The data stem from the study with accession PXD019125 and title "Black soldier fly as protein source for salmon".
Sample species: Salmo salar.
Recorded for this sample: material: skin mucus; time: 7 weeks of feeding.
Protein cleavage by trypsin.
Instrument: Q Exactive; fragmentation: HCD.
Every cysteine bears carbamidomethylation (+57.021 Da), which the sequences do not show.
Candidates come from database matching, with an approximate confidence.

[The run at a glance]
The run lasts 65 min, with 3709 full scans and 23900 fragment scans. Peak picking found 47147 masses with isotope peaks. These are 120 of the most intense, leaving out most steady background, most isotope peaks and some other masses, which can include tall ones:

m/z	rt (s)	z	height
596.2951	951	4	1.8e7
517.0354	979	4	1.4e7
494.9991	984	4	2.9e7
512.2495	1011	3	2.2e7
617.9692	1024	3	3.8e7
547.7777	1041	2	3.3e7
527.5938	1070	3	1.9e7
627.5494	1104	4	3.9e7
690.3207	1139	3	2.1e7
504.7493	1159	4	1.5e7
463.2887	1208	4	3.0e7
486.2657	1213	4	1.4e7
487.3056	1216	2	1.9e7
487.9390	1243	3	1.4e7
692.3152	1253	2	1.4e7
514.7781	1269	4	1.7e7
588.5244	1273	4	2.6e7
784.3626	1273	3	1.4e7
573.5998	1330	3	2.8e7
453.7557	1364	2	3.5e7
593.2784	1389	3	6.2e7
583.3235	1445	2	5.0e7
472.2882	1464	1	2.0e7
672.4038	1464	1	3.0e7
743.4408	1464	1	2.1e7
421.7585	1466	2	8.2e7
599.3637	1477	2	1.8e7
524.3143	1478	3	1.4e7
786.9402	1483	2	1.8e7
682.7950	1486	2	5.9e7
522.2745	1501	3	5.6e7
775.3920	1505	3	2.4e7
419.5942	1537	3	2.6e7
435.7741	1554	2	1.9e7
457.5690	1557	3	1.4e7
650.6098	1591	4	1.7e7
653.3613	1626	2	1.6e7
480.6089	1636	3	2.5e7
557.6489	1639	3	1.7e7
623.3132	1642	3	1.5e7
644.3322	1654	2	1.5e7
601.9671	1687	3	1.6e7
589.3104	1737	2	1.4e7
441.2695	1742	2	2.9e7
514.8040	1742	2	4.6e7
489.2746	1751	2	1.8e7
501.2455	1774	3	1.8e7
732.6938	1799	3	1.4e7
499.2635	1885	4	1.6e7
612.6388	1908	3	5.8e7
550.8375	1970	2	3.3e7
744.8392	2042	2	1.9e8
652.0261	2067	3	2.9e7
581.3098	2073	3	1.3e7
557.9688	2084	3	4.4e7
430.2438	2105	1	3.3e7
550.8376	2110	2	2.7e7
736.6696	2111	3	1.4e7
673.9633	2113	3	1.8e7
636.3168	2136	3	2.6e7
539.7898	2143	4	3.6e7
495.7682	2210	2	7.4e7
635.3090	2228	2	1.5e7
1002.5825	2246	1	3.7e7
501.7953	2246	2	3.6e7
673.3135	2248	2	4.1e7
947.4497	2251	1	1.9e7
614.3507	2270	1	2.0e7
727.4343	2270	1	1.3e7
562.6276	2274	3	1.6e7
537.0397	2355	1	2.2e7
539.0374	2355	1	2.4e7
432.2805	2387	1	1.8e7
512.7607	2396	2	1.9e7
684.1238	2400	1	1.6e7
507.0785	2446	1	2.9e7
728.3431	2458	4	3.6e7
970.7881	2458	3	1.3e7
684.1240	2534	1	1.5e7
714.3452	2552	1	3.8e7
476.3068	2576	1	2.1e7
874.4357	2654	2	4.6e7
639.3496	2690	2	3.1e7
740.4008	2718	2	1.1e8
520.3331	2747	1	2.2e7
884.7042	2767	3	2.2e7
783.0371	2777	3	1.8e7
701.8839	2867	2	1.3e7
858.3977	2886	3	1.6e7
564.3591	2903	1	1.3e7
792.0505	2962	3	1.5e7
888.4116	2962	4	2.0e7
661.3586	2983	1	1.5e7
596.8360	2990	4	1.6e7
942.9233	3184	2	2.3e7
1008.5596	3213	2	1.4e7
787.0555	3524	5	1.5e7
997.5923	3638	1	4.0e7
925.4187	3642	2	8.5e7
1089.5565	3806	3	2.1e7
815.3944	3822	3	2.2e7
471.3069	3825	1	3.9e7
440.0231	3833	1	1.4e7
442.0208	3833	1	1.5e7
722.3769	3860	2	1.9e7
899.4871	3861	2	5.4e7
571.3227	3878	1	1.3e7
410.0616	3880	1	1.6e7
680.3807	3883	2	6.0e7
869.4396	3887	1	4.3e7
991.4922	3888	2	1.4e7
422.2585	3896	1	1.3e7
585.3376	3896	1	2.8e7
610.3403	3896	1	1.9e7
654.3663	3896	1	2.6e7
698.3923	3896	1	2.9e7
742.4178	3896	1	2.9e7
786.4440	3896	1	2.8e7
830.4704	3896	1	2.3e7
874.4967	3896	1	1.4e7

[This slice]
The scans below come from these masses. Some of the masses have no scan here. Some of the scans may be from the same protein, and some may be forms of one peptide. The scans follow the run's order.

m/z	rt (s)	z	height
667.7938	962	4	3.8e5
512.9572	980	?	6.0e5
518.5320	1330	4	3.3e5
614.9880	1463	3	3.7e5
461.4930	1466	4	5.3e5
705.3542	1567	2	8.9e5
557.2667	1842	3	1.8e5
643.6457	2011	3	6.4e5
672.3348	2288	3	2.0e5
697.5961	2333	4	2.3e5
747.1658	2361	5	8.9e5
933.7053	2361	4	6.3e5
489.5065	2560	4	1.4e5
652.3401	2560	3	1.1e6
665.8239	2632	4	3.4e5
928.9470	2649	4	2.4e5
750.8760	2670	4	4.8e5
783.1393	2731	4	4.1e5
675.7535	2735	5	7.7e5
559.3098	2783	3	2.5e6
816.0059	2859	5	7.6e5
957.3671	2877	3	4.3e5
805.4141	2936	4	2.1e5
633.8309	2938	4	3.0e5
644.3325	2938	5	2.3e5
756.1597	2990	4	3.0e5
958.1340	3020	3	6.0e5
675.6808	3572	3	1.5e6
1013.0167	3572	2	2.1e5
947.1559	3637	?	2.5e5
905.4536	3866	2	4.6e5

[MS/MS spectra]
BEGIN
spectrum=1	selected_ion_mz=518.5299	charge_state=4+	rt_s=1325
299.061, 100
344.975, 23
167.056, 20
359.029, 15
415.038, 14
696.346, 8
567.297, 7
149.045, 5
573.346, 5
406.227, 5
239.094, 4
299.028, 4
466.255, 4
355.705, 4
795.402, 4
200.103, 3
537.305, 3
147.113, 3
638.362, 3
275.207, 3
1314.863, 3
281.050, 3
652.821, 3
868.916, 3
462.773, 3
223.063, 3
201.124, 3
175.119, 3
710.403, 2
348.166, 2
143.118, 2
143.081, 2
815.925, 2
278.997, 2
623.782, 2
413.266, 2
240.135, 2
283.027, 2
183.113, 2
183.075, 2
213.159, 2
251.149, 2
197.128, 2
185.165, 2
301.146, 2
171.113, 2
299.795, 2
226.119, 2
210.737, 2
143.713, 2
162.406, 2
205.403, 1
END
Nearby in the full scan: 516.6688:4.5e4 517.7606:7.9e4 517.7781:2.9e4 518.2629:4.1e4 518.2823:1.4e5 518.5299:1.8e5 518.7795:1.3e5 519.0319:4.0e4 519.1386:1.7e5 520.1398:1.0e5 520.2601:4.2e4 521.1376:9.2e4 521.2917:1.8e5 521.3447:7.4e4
Peak identities: 175.119 (y1), 201.124 (a2), 240.135 (b4^2), 348.166 (b3-H2O), 355.705 (y6^2), 406.227 (y7^2), 462.773 (y8^2), 573.346 (y5), 710.403 (y6)
Top hit: EVHLDKNYFLTHAQKAR selected as M+1 90%
From: Calpain-2 catalytic subunit (LOC106578800, A0ABM3DHG7)

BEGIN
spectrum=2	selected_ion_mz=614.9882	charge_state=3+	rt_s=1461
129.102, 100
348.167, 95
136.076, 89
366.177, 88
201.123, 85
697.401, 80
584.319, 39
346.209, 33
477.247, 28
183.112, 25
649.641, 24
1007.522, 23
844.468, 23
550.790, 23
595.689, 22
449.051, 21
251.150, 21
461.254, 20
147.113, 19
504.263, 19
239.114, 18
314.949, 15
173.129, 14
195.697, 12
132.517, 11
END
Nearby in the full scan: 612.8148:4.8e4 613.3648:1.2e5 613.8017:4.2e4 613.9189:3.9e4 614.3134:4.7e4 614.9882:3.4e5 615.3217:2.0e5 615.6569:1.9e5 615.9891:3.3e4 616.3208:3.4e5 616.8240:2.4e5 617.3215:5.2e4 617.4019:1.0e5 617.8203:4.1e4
Peak identities: 129.102 (y1-H2O), 136.076 (immonium Y), 147.113 (y1), 201.123 (a2), 239.114 (internal TH), 251.150 (internal HL), 346.209 (y3), 348.167 (b3-H2O), 366.177 (b3), 461.254 (b4-H2O), 504.263 (y8^2), 584.319 (y5), 697.401 (y6), 844.468 (y7), 1007.522 (y8)
Top hit: EVHLDKNYFLTHAQK 99%
From: Calpain-2 catalytic subunit (LOC106578800, A0ABM3DHG7)

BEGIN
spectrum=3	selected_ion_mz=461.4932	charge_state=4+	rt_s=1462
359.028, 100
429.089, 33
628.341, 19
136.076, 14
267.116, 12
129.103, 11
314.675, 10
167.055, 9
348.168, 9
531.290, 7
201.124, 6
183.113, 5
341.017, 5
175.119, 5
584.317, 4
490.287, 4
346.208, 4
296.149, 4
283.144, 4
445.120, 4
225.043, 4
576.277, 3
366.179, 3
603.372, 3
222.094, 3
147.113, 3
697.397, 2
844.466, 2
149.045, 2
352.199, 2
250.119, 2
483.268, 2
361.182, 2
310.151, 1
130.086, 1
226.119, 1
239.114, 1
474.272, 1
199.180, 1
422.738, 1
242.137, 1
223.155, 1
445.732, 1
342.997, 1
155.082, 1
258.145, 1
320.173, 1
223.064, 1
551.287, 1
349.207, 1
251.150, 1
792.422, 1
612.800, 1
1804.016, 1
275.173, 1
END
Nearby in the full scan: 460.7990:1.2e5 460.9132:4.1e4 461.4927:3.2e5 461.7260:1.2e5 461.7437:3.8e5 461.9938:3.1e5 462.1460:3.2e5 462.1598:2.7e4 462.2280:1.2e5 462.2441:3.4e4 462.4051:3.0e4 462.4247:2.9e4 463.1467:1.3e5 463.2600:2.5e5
The same neutral mass as scan 2, at another charge and at about the same time. Recurring here: that scan's b3, y1, y3, y5, y6 and y7.
Peak identities: 129.103 (y1-H2O), 130.086 (y1-NH3), 136.076 (immonium Y), 147.113 (y1), 201.124 (a2), 242.137 (y4^2), 258.145 (y2-NH3), 275.173 (y2), 346.208 (y3), 348.168 (b3-H2O), 349.207 (y6^2), 366.179 (b3), 422.738 (y7^2), 483.268 (y4), 576.277 (b5-H2O), 584.317 (y5), 697.397 (y6), 844.466 (y7)
Top hit: EVHLDKNYFLTHAQK 99%
From: Calpain-2 catalytic subunit (LOC106578800, A0ABM3DHG7)

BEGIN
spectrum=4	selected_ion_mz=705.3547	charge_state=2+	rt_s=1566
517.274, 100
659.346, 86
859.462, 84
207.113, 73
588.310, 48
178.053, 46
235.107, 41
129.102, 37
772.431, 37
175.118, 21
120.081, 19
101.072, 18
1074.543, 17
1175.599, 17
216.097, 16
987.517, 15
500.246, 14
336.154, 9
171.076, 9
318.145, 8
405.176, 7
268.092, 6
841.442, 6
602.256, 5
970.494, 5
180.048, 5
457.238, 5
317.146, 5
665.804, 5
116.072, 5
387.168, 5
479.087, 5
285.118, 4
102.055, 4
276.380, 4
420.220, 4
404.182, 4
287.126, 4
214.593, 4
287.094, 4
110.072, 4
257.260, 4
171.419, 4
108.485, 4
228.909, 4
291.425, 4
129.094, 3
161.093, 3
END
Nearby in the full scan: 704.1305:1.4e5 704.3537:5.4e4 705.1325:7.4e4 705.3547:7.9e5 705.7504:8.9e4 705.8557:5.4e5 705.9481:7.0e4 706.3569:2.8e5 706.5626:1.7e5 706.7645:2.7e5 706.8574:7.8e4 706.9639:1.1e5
Peak identities: 101.072 (immonium Q), 120.081 (immonium F), 175.118 (y1), 207.113 (a2), 216.097 (internal SQ), 235.107 (b2), 317.146 (internal TSQ), 318.145 (b3-H2O), 336.154 (b3), 405.176 (b4-H2O), 420.220 (y4), 500.246 (y5-NH3), 517.274 (y5), 588.310 (y6), 659.346 (y7), 772.431 (y8), 841.442 (y9-H2O), 859.462 (y9), 970.494 (y10-NH3), 987.517 (y10), 1074.543 (y11), 1175.599 (y12)
Top hit: SFTSQSLAAPGSTR 99%
From: Keratin, type II cytoskeletal 8 (LOC106583604, A0A1S3P767) (or a close relative)

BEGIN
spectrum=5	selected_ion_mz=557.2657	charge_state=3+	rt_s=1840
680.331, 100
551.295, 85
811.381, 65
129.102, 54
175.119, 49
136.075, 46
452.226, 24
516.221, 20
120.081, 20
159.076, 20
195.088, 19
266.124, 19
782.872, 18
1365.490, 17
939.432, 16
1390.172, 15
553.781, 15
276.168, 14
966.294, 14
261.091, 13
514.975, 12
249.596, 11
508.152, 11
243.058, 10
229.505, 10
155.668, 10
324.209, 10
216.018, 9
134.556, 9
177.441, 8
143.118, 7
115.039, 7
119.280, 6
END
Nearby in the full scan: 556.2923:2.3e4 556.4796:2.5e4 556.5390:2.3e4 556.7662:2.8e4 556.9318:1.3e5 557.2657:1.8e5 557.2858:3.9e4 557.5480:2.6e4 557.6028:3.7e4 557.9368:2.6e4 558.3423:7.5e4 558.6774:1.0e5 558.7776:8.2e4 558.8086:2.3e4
Peak identities: 136.075 (immonium Y), 159.076 (internal TG), 175.119 (y1), 195.088 (b2), 261.091 (internal ME), 266.124 (b3), 452.226 (y3), 516.221 (b5), 551.295 (y4), 680.331 (y5), 811.381 (y6), 939.432 (y8)
Top hit: GHAYSLTGAMEVNYR selected as M+1 99%
From: Calpain-2 catalytic subunit (LOC106578800, A0ABM3DHG7)

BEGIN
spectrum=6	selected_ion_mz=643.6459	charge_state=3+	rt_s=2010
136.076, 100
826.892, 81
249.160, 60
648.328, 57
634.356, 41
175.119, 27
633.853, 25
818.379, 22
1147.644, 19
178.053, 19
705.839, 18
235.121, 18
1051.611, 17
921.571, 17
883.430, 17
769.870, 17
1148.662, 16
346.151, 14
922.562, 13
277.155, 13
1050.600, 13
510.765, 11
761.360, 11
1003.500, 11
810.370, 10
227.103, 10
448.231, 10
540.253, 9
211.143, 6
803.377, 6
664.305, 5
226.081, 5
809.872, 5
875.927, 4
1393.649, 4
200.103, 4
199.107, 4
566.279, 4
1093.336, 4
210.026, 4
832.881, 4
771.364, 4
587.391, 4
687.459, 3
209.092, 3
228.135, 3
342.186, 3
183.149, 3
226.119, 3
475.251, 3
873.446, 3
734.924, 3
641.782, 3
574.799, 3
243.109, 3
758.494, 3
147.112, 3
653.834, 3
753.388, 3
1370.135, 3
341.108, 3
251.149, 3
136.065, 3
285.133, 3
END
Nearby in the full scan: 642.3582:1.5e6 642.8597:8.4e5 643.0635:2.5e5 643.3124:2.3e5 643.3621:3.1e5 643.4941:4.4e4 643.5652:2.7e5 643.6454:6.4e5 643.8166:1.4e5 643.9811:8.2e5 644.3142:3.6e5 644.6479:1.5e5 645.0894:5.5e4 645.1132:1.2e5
Peak identities: 136.076 (immonium Y), 175.119 (y1), 228.135 (internal LN), 243.109 (internal NQ), 249.160 (a2), 277.155 (b2), 448.231 (y3), 510.765 (y8^2), 566.279 (y9-NH3^2), 574.799 (y9^2), 648.328 (y10^2), 664.305 (y5), 705.839 (y11^2), 761.360 (y12-NH3^2), 769.870 (y12^2), 803.377 (y6-NH3), 818.379 (y13-NH3^2), 826.892 (y13^2), 883.430 (y14^2), 1003.500 (y8-NH3), 1393.649 (y11-NH3)
Top hit: YLNQDFQSLRSECLR 99%
From: Calpain-2 catalytic subunit (LOC106578800, A0ABM3DHG7)

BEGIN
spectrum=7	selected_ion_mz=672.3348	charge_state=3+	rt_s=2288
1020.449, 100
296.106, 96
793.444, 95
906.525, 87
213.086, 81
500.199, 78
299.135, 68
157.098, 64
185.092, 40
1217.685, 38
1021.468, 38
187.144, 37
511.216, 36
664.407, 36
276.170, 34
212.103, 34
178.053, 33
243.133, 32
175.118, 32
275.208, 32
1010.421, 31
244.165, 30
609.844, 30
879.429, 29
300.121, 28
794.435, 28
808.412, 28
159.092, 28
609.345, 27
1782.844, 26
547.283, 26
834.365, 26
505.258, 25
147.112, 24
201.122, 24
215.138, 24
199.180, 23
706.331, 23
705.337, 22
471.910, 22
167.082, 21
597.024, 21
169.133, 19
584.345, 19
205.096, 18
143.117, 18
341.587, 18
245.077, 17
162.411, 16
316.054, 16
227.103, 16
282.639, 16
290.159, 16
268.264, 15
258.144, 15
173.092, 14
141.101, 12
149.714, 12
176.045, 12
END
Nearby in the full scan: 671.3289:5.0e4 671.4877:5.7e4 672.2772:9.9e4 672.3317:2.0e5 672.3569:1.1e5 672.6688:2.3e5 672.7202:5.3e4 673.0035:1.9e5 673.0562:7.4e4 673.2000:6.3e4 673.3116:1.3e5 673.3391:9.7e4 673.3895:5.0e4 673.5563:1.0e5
Peak identities: 147.112 (y1), 157.098 (a2), 167.082 (b2-H2O), 185.092 (b2), 275.208 (y2), 299.135 (internal PNS), 300.121 (internal SPD), 500.199 (b5), 511.216 (internal PNSPD), 609.345 (y10^2), 609.844 (y10^2+i), 664.407 (y5), 793.444 (y6), 906.525 (y7), 1010.421 (b10), 1217.685 (y10)
Top hit: SPEDAPNSPDVLEIEFKK 99%
From: Argininosuccinate synthase (ASSY, B5XAP9)

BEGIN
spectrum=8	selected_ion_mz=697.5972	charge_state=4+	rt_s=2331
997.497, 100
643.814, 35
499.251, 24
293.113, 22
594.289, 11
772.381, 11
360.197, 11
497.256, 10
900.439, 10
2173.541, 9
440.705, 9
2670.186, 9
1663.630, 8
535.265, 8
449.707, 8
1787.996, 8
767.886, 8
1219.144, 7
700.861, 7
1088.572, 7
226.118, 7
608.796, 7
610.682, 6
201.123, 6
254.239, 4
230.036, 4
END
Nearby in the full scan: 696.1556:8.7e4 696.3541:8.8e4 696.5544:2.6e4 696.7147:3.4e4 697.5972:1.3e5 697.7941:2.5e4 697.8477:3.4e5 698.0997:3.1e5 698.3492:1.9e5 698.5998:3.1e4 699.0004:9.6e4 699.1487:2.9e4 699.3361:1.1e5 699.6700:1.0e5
Peak identities: 226.118 (internal PQ), 293.113 (internal YE), 360.197 (y3), 440.705 (b8-H2O^2), 449.707 (b8^2), 497.256 (y4), 499.251 (y8^2), 643.814 (b12^2), 772.381 (y6), 900.439 (y7), 997.497 (y8)
Top hit: KVGEDMHTIGFAIYEVPQQFHGQR 90%
From: Calpain-2 catalytic subunit (LOC106578800, A0ABM3DHG7)

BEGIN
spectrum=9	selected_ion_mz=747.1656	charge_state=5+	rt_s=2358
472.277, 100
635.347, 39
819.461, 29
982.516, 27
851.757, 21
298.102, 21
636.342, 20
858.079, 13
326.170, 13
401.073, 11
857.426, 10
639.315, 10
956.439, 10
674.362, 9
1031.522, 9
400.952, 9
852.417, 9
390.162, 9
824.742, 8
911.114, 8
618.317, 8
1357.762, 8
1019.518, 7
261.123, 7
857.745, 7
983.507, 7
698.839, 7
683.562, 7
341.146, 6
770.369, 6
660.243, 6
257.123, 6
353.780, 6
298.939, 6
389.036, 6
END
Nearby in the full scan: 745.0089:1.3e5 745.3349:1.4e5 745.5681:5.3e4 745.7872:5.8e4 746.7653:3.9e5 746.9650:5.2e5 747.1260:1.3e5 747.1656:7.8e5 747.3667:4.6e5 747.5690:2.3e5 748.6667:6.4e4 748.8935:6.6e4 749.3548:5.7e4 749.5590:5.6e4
Peak identities: 257.123 (internal GAQ), 261.123 (internal YP), 298.102 (b3-NH3), 326.170 (internal PEV), 472.277 (y4), 618.317 (y5-NH3), 635.347 (y5), 698.839 (b14-H2O^2), 819.461 (y7), 982.516 (y8)
Top hit: QEGAQYVSHGATGKGNDQIRFELTCYALYPEVK selected as M+2 55%
From: Argininosuccinate synthase (ASSY, B5XAP9), if the peptide is right

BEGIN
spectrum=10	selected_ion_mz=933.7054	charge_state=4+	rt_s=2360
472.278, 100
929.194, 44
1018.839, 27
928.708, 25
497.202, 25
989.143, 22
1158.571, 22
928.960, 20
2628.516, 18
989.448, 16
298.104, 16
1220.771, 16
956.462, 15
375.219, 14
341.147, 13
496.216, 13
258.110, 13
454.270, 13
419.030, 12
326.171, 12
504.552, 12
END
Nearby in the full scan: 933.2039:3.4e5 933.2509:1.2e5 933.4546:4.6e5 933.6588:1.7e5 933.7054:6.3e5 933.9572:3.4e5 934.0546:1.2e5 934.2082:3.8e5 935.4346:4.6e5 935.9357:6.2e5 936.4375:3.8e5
Peak identities: 258.110 (b2), 298.104 (b3-NH3), 326.171 (internal PEV), 375.219 (y3), 454.270 (y4-H2O), 472.278 (y4), 496.216 (b5-H2O), 497.202 (b5-NH3), 928.708 (p-H2O^4), 928.960 (p-NH3^4), 956.462 (y25^3), 1158.571 (y19^2)
Top hit: QEGAQYVSHGATGKGNDQIRFELTCYALYPEVK selected as M+2 60%
From: Argininosuccinate synthase (ASSY, B5XAP9), if the peptide is right

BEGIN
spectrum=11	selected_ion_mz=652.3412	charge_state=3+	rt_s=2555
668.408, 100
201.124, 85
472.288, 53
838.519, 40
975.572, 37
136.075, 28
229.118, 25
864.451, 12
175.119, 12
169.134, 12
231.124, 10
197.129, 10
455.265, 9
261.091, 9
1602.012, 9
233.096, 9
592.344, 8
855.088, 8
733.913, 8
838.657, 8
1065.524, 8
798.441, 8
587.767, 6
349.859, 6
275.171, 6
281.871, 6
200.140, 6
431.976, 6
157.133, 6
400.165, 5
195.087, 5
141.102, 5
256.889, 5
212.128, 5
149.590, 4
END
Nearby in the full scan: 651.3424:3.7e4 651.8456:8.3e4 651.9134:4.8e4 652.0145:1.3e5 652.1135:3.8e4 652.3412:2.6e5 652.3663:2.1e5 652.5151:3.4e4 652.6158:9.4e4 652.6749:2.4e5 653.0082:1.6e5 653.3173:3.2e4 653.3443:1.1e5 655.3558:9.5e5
Peak identities: 136.075 (immonium Y), 169.134 (internal PV-CO), 175.119 (y1), 195.087 (internal HG), 197.129 (internal PV), 201.124 (a2), 229.118 (b2), 233.096 (internal ME-CO), 261.091 (internal ME), 455.265 (y4-NH3), 472.288 (y4), 587.767 (b10^2), 668.408 (y6), 733.913 (y13^2), 798.441 (y14^2), 838.519 (y8), 975.572 (y9)
Top hit: DLMEYAEKHGIPVPVTR 99%
From: Argininosuccinate synthase (ASSY, B5XAP9)

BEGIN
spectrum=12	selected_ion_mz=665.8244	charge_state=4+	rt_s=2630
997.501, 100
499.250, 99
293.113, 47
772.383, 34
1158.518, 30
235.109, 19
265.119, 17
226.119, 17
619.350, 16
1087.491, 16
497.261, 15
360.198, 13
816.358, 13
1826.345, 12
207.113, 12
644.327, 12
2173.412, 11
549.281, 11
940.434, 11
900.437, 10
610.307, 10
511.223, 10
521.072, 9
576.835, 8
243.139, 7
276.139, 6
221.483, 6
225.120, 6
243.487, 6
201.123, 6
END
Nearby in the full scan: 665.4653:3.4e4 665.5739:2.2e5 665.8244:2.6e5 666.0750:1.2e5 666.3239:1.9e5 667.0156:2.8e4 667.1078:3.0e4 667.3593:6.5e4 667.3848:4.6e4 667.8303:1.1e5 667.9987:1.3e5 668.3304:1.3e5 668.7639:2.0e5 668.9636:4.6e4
Peak identities: 226.119 (internal PQ), 265.119 (internal YE-CO), 293.113 (internal YE), 360.198 (y3), 497.261 (y4), 499.250 (y8^2), 644.327 (y5), 772.383 (y6), 900.437 (y7), 940.434 (b9), 997.501 (y8), 1087.491 (b10), 1158.518 (b11)
Top hit: VGEDMHTIGFAIYEVPQQFHGQR selected as M+1 90%
From: Calpain-2 catalytic subunit (LOC106578800, A0ABM3DHG7)

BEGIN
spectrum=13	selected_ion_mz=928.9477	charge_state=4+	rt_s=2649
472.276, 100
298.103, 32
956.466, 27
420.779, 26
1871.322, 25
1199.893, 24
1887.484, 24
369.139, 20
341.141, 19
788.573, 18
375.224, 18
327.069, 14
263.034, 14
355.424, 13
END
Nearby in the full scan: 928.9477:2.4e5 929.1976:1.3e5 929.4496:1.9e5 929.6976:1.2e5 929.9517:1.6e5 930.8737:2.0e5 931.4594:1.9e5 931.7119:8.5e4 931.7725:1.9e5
Peak identities: 298.103 (b3), 369.139 (b4), 375.224 (y3), 472.276 (y4), 956.466 (y25^3)
Top hit: (-17.03)-QEGAQYVSHGATGKGNDQIRFELTCYALYPEVK 60%
From: Argininosuccinate synthase (ASSY, B5XAP9), if the peptide is right

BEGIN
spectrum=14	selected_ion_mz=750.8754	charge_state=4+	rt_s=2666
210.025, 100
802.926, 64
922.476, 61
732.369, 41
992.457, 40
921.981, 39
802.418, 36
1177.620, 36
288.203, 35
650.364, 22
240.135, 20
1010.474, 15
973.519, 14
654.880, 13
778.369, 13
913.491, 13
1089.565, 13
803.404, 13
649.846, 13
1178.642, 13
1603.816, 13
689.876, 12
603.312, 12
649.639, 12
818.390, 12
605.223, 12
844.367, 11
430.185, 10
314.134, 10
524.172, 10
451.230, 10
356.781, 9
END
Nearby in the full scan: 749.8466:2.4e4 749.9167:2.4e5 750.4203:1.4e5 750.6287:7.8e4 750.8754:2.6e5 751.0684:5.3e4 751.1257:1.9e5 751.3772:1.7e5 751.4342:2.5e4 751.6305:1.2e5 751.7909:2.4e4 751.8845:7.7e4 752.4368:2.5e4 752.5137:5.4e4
Peak identities: 240.135 (internal PAA), 314.134 (internal PES), 603.312 (y6), 732.369 (b7-NH3), 802.418 (y15^2), 802.926 (y15^2+i), 921.981 (y18^2), 922.476 (y18^2+i), 973.519 (y9), 992.457 (b9-H2O), 1010.474 (b9), 1177.620 (y11), 1603.816 (y15)
Top hit: KGSIFTDCTFPAAPESLGFKELGPNTSK selected as M+1 60%
From: Calpain-2 catalytic subunit (LOC106578800, A0ABM3DHG7), if the peptide is right

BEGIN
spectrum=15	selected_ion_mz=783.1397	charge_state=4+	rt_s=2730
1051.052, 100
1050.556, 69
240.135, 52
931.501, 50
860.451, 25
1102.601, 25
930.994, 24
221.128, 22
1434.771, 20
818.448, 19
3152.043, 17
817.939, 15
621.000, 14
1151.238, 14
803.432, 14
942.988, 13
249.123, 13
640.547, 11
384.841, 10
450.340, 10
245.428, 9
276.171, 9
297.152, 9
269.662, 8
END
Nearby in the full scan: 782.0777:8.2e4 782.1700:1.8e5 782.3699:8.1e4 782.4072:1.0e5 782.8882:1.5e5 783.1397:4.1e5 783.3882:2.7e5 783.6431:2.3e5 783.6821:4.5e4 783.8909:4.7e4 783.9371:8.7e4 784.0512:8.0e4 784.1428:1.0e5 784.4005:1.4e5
Peak identities: 221.128 (internal FT-CO), 240.135 (b3-H2O), 249.123 (internal FT), 276.171 (y2), 621.000 (y17^3), 803.432 (y7), 817.939 (y15^2), 818.448 (y15^2+i), 860.451 (y8), 930.994 (y17^2), 931.501 (y17^2+i), 1050.556 (y20^2), 1051.052 (y20^2+i), 1102.601 (y10), 1434.771 (y13)
Top hit: GSIFTDCTFPAAPESLGFKELGPNTSKTR selected as M+1 90%
From: Calpain-2 catalytic subunit (LOC106578800, A0ABM3DHG7)

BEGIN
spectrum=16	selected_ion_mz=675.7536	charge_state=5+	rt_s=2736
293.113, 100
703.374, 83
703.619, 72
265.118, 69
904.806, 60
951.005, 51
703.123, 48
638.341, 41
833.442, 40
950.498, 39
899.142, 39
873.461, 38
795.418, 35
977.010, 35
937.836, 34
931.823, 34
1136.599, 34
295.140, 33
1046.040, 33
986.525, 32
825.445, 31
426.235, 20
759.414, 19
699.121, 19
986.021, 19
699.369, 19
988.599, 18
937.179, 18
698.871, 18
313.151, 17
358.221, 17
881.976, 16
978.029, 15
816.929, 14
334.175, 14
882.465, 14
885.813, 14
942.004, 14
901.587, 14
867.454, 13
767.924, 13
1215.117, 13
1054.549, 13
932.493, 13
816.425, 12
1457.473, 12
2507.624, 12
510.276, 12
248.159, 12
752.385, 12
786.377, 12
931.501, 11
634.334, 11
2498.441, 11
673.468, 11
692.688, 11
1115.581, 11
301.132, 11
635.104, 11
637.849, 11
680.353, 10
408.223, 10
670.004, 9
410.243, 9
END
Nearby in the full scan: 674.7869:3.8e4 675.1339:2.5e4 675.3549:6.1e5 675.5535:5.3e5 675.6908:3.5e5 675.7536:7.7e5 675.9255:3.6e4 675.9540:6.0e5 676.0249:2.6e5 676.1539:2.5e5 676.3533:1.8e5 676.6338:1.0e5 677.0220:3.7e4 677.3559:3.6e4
Peak identities: 313.151 (internal TPGG), 334.175 (b3), 358.221 (y5^2), 426.235 (internal PGGTI), 637.849 (y10-H2O^2), 638.341 (y10-NH3^2), 703.374 (y17^3), 759.414 (y12-NH3^2), 767.924 (y12^2), 795.418 (y19^3), 816.425 (y13-H2O^2), 816.929 (y13-NH3^2), 825.445 (y13^2), 873.461 (y14-NH3^2), 881.976 (y14^2), 885.813 (y22^3), 904.806 (y23^3), 937.179 (y24^3), 942.004 (y15-NH3^2), 950.498 (y15^2), 951.005 (y15^2+i), 977.010 (y16-H2O^2), 986.021 (y16^2), 986.525 (y16^2+i), 1046.040 (y17-NH3^2), 1054.549 (y17^2)
Top hit: GIYETPGGTILYHAHLDIETFTLDREVRR selected as M+2 90%
From: Argininosuccinate synthase (ASSY, B5XAP9)

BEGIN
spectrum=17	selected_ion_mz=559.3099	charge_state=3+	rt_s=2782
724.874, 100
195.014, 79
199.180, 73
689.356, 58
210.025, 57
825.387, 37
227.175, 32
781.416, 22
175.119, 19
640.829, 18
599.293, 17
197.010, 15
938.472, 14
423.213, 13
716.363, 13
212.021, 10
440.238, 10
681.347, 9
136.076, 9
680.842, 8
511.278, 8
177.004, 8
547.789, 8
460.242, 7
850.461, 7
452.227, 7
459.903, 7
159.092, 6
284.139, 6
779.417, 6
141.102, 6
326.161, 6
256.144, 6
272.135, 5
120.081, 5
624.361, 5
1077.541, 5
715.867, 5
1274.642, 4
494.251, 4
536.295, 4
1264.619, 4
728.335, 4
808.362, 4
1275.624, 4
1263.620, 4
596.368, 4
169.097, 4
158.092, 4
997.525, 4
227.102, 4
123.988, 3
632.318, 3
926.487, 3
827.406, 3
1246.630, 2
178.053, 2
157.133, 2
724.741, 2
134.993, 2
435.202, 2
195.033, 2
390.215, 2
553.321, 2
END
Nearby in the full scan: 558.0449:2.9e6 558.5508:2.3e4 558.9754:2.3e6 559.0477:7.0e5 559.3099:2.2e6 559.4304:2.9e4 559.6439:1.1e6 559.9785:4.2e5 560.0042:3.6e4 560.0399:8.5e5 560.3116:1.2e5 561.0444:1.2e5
Peak identities: 120.081 (immonium F), 136.076 (immonium Y), 141.102 (internal AP-CO), 158.092 (y1-NH3), 159.092 (immonium W), 169.097 (internal AP), 175.119 (y1), 199.180 (a2), 227.102 (internal PE), 227.175 (b2), 256.144 (internal PW-CO), 272.135 (y2-NH3), 284.139 (internal PW), 435.202 (y3-NH3), 440.238 (internal PWR), 452.227 (y3), 459.903 (y10^3), 460.242 (y10^3+i), 511.278 (internal APWR), 547.789 (y8^2), 553.321 (internal PWRI), 599.293 (y4), 632.318 (y9-NH3^2), 640.829 (y9^2), 680.842 (y10-NH3^2), 681.347 (y10-NH3^2+i), 689.356 (y10^2), 715.867 (y11-H2O^2), 716.363 (y11-NH3^2), 724.874 (y11^2), 728.335 (y5), 779.417 (internal PWRIPE), 781.416 (y12^2), 808.362 (y6-NH3), 825.387 (y6), 938.472 (y7), 1077.541 (y8-NH3), 1263.620 (y9-NH3), 1264.619 (y9-NH3+i)
Top hit: IIAPWRIPEFYNR selected as M+1 99%
From: Argininosuccinate synthase (ASSY, B5XAP9)

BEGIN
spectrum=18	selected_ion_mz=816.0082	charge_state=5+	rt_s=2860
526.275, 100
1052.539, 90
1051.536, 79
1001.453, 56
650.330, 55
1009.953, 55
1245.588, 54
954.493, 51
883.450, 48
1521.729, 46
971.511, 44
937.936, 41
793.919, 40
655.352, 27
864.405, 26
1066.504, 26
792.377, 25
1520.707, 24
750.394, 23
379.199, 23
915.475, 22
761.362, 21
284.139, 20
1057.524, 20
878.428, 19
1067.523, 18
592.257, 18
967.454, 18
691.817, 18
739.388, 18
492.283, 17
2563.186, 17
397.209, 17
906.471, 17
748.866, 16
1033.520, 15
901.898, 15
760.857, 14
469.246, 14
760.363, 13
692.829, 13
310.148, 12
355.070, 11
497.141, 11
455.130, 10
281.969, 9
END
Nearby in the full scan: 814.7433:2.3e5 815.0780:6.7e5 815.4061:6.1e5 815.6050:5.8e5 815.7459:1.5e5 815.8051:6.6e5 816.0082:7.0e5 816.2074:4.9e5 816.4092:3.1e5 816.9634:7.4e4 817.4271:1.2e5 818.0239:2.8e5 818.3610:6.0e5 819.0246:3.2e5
Peak identities: 284.139 (internal PW), 310.148 (internal THA), 379.199 (y3), 397.209 (internal PADL), 469.246 (y8-NH3^2), 492.283 (y4), 526.275 (y9^2), 655.352 (y5), 691.817 (b12^2), 864.405 (b15-H2O^2), 883.450 (y7), 906.471 (y16-NH3^2), 937.936 (b16^2), 954.493 (y8), 971.511 (y17^2), 1001.453 (b9), 1009.953 (b18^2), 1033.520 (y9-H2O), 1051.536 (y9), 1052.539 (y9+i), 1066.504 (b19^2), 1245.588 (b11)
Top hit: KAPWSMDANLMHISYESGILENPKTHAPADLYLMTK selected as M+3 90%
From: Argininosuccinate synthase (ASSY, B5XAP9)

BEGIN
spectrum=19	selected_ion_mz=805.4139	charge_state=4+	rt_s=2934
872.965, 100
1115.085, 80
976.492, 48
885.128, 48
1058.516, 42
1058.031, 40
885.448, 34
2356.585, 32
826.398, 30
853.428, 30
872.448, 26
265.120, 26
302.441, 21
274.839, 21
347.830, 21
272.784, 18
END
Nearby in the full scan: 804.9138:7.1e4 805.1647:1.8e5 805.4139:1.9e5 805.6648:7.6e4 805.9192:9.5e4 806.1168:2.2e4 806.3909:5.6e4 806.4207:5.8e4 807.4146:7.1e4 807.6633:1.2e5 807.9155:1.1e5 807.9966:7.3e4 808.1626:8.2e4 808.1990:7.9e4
Peak identities: 853.428 (b16-H2O^2), 872.448 (y14^2), 885.128 (y23^3), 976.492 (b18^2), 1058.031 (y17^2)
Top hit: GIYETPGGTILYHAHLDIETFTLDREVR selected as M+2 60%
From: Argininosuccinate synthase (ASSY, B5XAP9), if the peptide is right

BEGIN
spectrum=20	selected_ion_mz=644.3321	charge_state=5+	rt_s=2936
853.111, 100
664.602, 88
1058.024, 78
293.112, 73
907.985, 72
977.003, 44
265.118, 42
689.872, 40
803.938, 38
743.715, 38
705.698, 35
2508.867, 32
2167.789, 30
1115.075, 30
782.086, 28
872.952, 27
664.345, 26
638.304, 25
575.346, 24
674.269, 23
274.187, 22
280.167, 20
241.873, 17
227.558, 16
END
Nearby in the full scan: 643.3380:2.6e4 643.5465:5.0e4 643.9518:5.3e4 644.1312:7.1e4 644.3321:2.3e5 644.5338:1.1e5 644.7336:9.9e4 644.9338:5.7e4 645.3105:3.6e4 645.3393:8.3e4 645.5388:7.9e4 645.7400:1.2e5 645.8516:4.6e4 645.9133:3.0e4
Peak identities: 274.187 (y2), 280.167 (y4^2), 689.872 (y11^2), 705.698 (y17^3), 803.938 (y13^2), 907.985 (y15^2), 1058.024 (y17^2)
Top hit: GIYETPGGTILYHAHLDIETFTLDREVR selected as M+1 60%
From: Argininosuccinate synthase (ASSY, B5XAP9), if the peptide is right

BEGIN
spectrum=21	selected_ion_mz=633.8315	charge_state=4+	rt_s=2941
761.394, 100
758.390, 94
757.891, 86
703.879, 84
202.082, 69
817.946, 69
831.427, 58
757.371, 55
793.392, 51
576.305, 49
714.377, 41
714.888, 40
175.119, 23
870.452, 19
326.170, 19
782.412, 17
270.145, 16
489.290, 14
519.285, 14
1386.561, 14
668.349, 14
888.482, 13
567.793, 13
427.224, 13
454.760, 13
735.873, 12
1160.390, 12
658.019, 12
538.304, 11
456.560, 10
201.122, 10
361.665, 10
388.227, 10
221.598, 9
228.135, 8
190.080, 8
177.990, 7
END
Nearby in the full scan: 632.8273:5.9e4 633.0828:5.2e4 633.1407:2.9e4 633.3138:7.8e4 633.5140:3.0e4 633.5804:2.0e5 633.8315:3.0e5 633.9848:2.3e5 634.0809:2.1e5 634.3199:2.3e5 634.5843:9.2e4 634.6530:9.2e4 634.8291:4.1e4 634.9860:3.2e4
Peak identities: 175.119 (y1), 228.135 (internal IGG), 326.170 (internal PLD), 388.227 (y4), 427.224 (b8-NH3^2), 454.760 (y9^2), 519.285 (y10^2), 567.793 (y11-NH3^2), 576.305 (y11^2), 668.349 (y18^3), 714.377 (y13^2), 757.371 (b7), 757.891 (y14^2), 758.390 (y14^2+i), 831.427 (y15^2), 870.452 (b8)
Top hit: SKDTPLDIFSYLNEIGGRHGVGR selected as M+1 90%
From: Argininosuccinate synthase (ASSY, B5XAP9)

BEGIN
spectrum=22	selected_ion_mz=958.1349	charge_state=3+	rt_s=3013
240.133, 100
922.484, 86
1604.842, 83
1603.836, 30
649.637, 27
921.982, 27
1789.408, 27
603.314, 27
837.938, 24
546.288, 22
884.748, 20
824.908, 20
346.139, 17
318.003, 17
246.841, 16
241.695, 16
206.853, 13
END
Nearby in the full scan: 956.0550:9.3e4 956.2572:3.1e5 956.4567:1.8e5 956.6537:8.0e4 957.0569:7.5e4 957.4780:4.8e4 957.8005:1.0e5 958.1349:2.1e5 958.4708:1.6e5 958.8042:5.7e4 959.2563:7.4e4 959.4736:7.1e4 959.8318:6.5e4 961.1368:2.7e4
Peak identities: 240.133 (b3-H2O), 546.288 (y5), 603.314 (y6), 837.938 (y16^2), 921.982 (y18^2), 922.484 (y18^2+i), 1603.836 (y15), 1604.842 (y15+i)
Top hit: GSIFTDCTFPAAPESLGFKELGPNTSK selected as M+1 60%
From: Calpain-2 catalytic subunit (LOC106578800, A0ABM3DHG7), if the peptide is right

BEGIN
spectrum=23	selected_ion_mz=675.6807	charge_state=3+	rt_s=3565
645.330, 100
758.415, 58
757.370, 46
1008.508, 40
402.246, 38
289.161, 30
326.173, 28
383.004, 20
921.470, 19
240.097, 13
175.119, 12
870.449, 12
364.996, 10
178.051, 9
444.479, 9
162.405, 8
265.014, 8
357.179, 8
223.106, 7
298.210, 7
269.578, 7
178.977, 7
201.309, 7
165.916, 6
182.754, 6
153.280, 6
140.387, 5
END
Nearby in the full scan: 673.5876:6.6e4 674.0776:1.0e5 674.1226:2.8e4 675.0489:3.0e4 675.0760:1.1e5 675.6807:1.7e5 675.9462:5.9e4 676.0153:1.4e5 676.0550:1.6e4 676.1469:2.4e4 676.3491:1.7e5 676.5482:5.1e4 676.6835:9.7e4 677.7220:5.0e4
Peak identities: 175.119 (y1), 289.161 (y3), 326.173 (internal PLD), 402.246 (y4), 645.330 (y6), 757.370 (b7), 758.415 (y7), 870.449 (b8), 921.470 (y8), 1008.508 (y9)
Top hit: SKDTPLDIFSYLNEIGGR 99%
From: Argininosuccinate synthase (ASSY, B5XAP9)

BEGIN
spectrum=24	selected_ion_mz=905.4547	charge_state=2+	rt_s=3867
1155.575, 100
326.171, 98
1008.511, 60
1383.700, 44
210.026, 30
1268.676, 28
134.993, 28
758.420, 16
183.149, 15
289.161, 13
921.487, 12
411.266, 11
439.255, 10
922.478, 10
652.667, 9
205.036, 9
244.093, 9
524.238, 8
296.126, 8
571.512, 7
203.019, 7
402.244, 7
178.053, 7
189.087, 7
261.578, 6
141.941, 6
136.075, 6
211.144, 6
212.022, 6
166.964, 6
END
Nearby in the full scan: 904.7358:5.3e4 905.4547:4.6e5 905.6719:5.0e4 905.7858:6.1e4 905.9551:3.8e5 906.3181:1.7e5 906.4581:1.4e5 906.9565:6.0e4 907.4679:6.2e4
Relative to scan 23, the neutral mass is about 215.13 Da lighter. Shared peaks include that scan's y3, y4, y7, y8 and y9.
Peak identities: 136.075 (immonium Y), 183.149 (internal PL-CO), 189.087 (a2), 211.144 (internal PL), 244.093 (internal NE), 289.161 (y3), 296.126 (b3-H2O), 326.171 (internal PLD), 402.244 (y4), 439.255 (internal PLDI), 524.238 (b5-H2O), 758.420 (y7), 921.487 (y8), 1008.511 (y9), 1155.575 (y10), 1268.676 (y11), 1383.700 (y12)
Top hit: DTPLDIFSYLNEIGGR 99%
From: Argininosuccinate synthase (ASSY, B5XAP9)

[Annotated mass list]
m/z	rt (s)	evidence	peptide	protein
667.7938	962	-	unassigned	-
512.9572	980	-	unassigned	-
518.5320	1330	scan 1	EVHLDKNYFLTHAQKAR selected as M+1	Calpain-2 catalytic subunit (A0ABM3DHG7)
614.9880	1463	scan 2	EVHLDKNYFLTHAQK	Calpain-2 catalytic subunit (A0ABM3DHG7)
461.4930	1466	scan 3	EVHLDKNYFLTHAQK	Calpain-2 catalytic subunit (A0ABM3DHG7)
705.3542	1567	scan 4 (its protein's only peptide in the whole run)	SFTSQSLAAPGSTR	Keratin, type II cytoskeletal 8 (A0A1S3P767) (or a close relative) (rests on one peptide)
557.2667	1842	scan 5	GHAYSLTGAMEVNYR selected as M+1	Calpain-2 catalytic subunit (A0ABM3DHG7)
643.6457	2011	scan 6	YLNQDFQSLRSECLR	Calpain-2 catalytic subunit (A0ABM3DHG7)
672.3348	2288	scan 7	SPEDAPNSPDVLEIEFKK	ASSY
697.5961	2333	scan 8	KVGEDMHTIGFAIYEVPQQFHGQR	Calpain-2 catalytic subunit (A0ABM3DHG7)
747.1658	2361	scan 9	QEGAQYVSHGATGKGNDQIRFELTCYALYPEVK selected as M+2 (uncertain)	ASSY, if the peptide is right
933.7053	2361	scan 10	QEGAQYVSHGATGKGNDQIRFELTCYALYPEVK selected as M+2 (uncertain)	ASSY, if the peptide is right
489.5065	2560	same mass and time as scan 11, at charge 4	DLMEYAEKHGIPVPVTR	ASSY
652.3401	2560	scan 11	DLMEYAEKHGIPVPVTR	ASSY
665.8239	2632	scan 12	VGEDMHTIGFAIYEVPQQFHGQR selected as M+1	Calpain-2 catalytic subunit (A0ABM3DHG7)
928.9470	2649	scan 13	(-17.03)-QEGAQYVSHGATGKGNDQIRFELTCYALYPEVK (uncertain)	ASSY, if the peptide is right
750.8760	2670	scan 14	KGSIFTDCTFPAAPESLGFKELGPNTSK selected as M+1 (uncertain)	Calpain-2 catalytic subunit (A0ABM3DHG7), if the peptide is right
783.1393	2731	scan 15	GSIFTDCTFPAAPESLGFKELGPNTSKTR selected as M+1	Calpain-2 catalytic subunit (A0ABM3DHG7)
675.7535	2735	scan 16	GIYETPGGTILYHAHLDIETFTLDREVRR selected as M+2	ASSY
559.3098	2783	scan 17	IIAPWRIPEFYNR selected as M+1	ASSY
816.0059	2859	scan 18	KAPWSMDANLMHISYESGILENPKTHAPADLYLMTK selected as M+3	ASSY
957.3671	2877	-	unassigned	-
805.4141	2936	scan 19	GIYETPGGTILYHAHLDIETFTLDREVR selected as M+2 (uncertain)	ASSY, if the peptide is right
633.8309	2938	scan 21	SKDTPLDIFSYLNEIGGRHGVGR selected as M+1	ASSY
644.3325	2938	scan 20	GIYETPGGTILYHAHLDIETFTLDREVR selected as M+1 (uncertain)	ASSY, if the peptide is right
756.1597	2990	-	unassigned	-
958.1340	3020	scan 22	GSIFTDCTFPAAPESLGFKELGPNTSK selected as M+1 (uncertain)	Calpain-2 catalytic subunit (A0ABM3DHG7), if the peptide is right
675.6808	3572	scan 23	SKDTPLDIFSYLNEIGGR	ASSY
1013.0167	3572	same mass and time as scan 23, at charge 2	SKDTPLDIFSYLNEIGGR	ASSY
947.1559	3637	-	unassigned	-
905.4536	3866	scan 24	DTPLDIFSYLNEIGGR	ASSY

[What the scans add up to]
- Scans 1, 2, 3, 5, 6, 8, 12 and 15: 7 peptides of Calpain-2 catalytic subunit (LOC106578800, A0ABM3DHG7). These scans cover residues 27-41, 43-71, 262-276 and 420-460 of its 699 residues. Scans 14 and 22 may belong here too.
- Scans 7, 11, 16, 17, 18, 21, 23 and 24: 8 peptides of Argininosuccinate synthase (ASSY, B5XAP9). These scans cover residues 140-152, 158-228, 242-264 and 279-307 of its 412 residues. Scans 9, 10, 13, 19 and 20 may belong here too.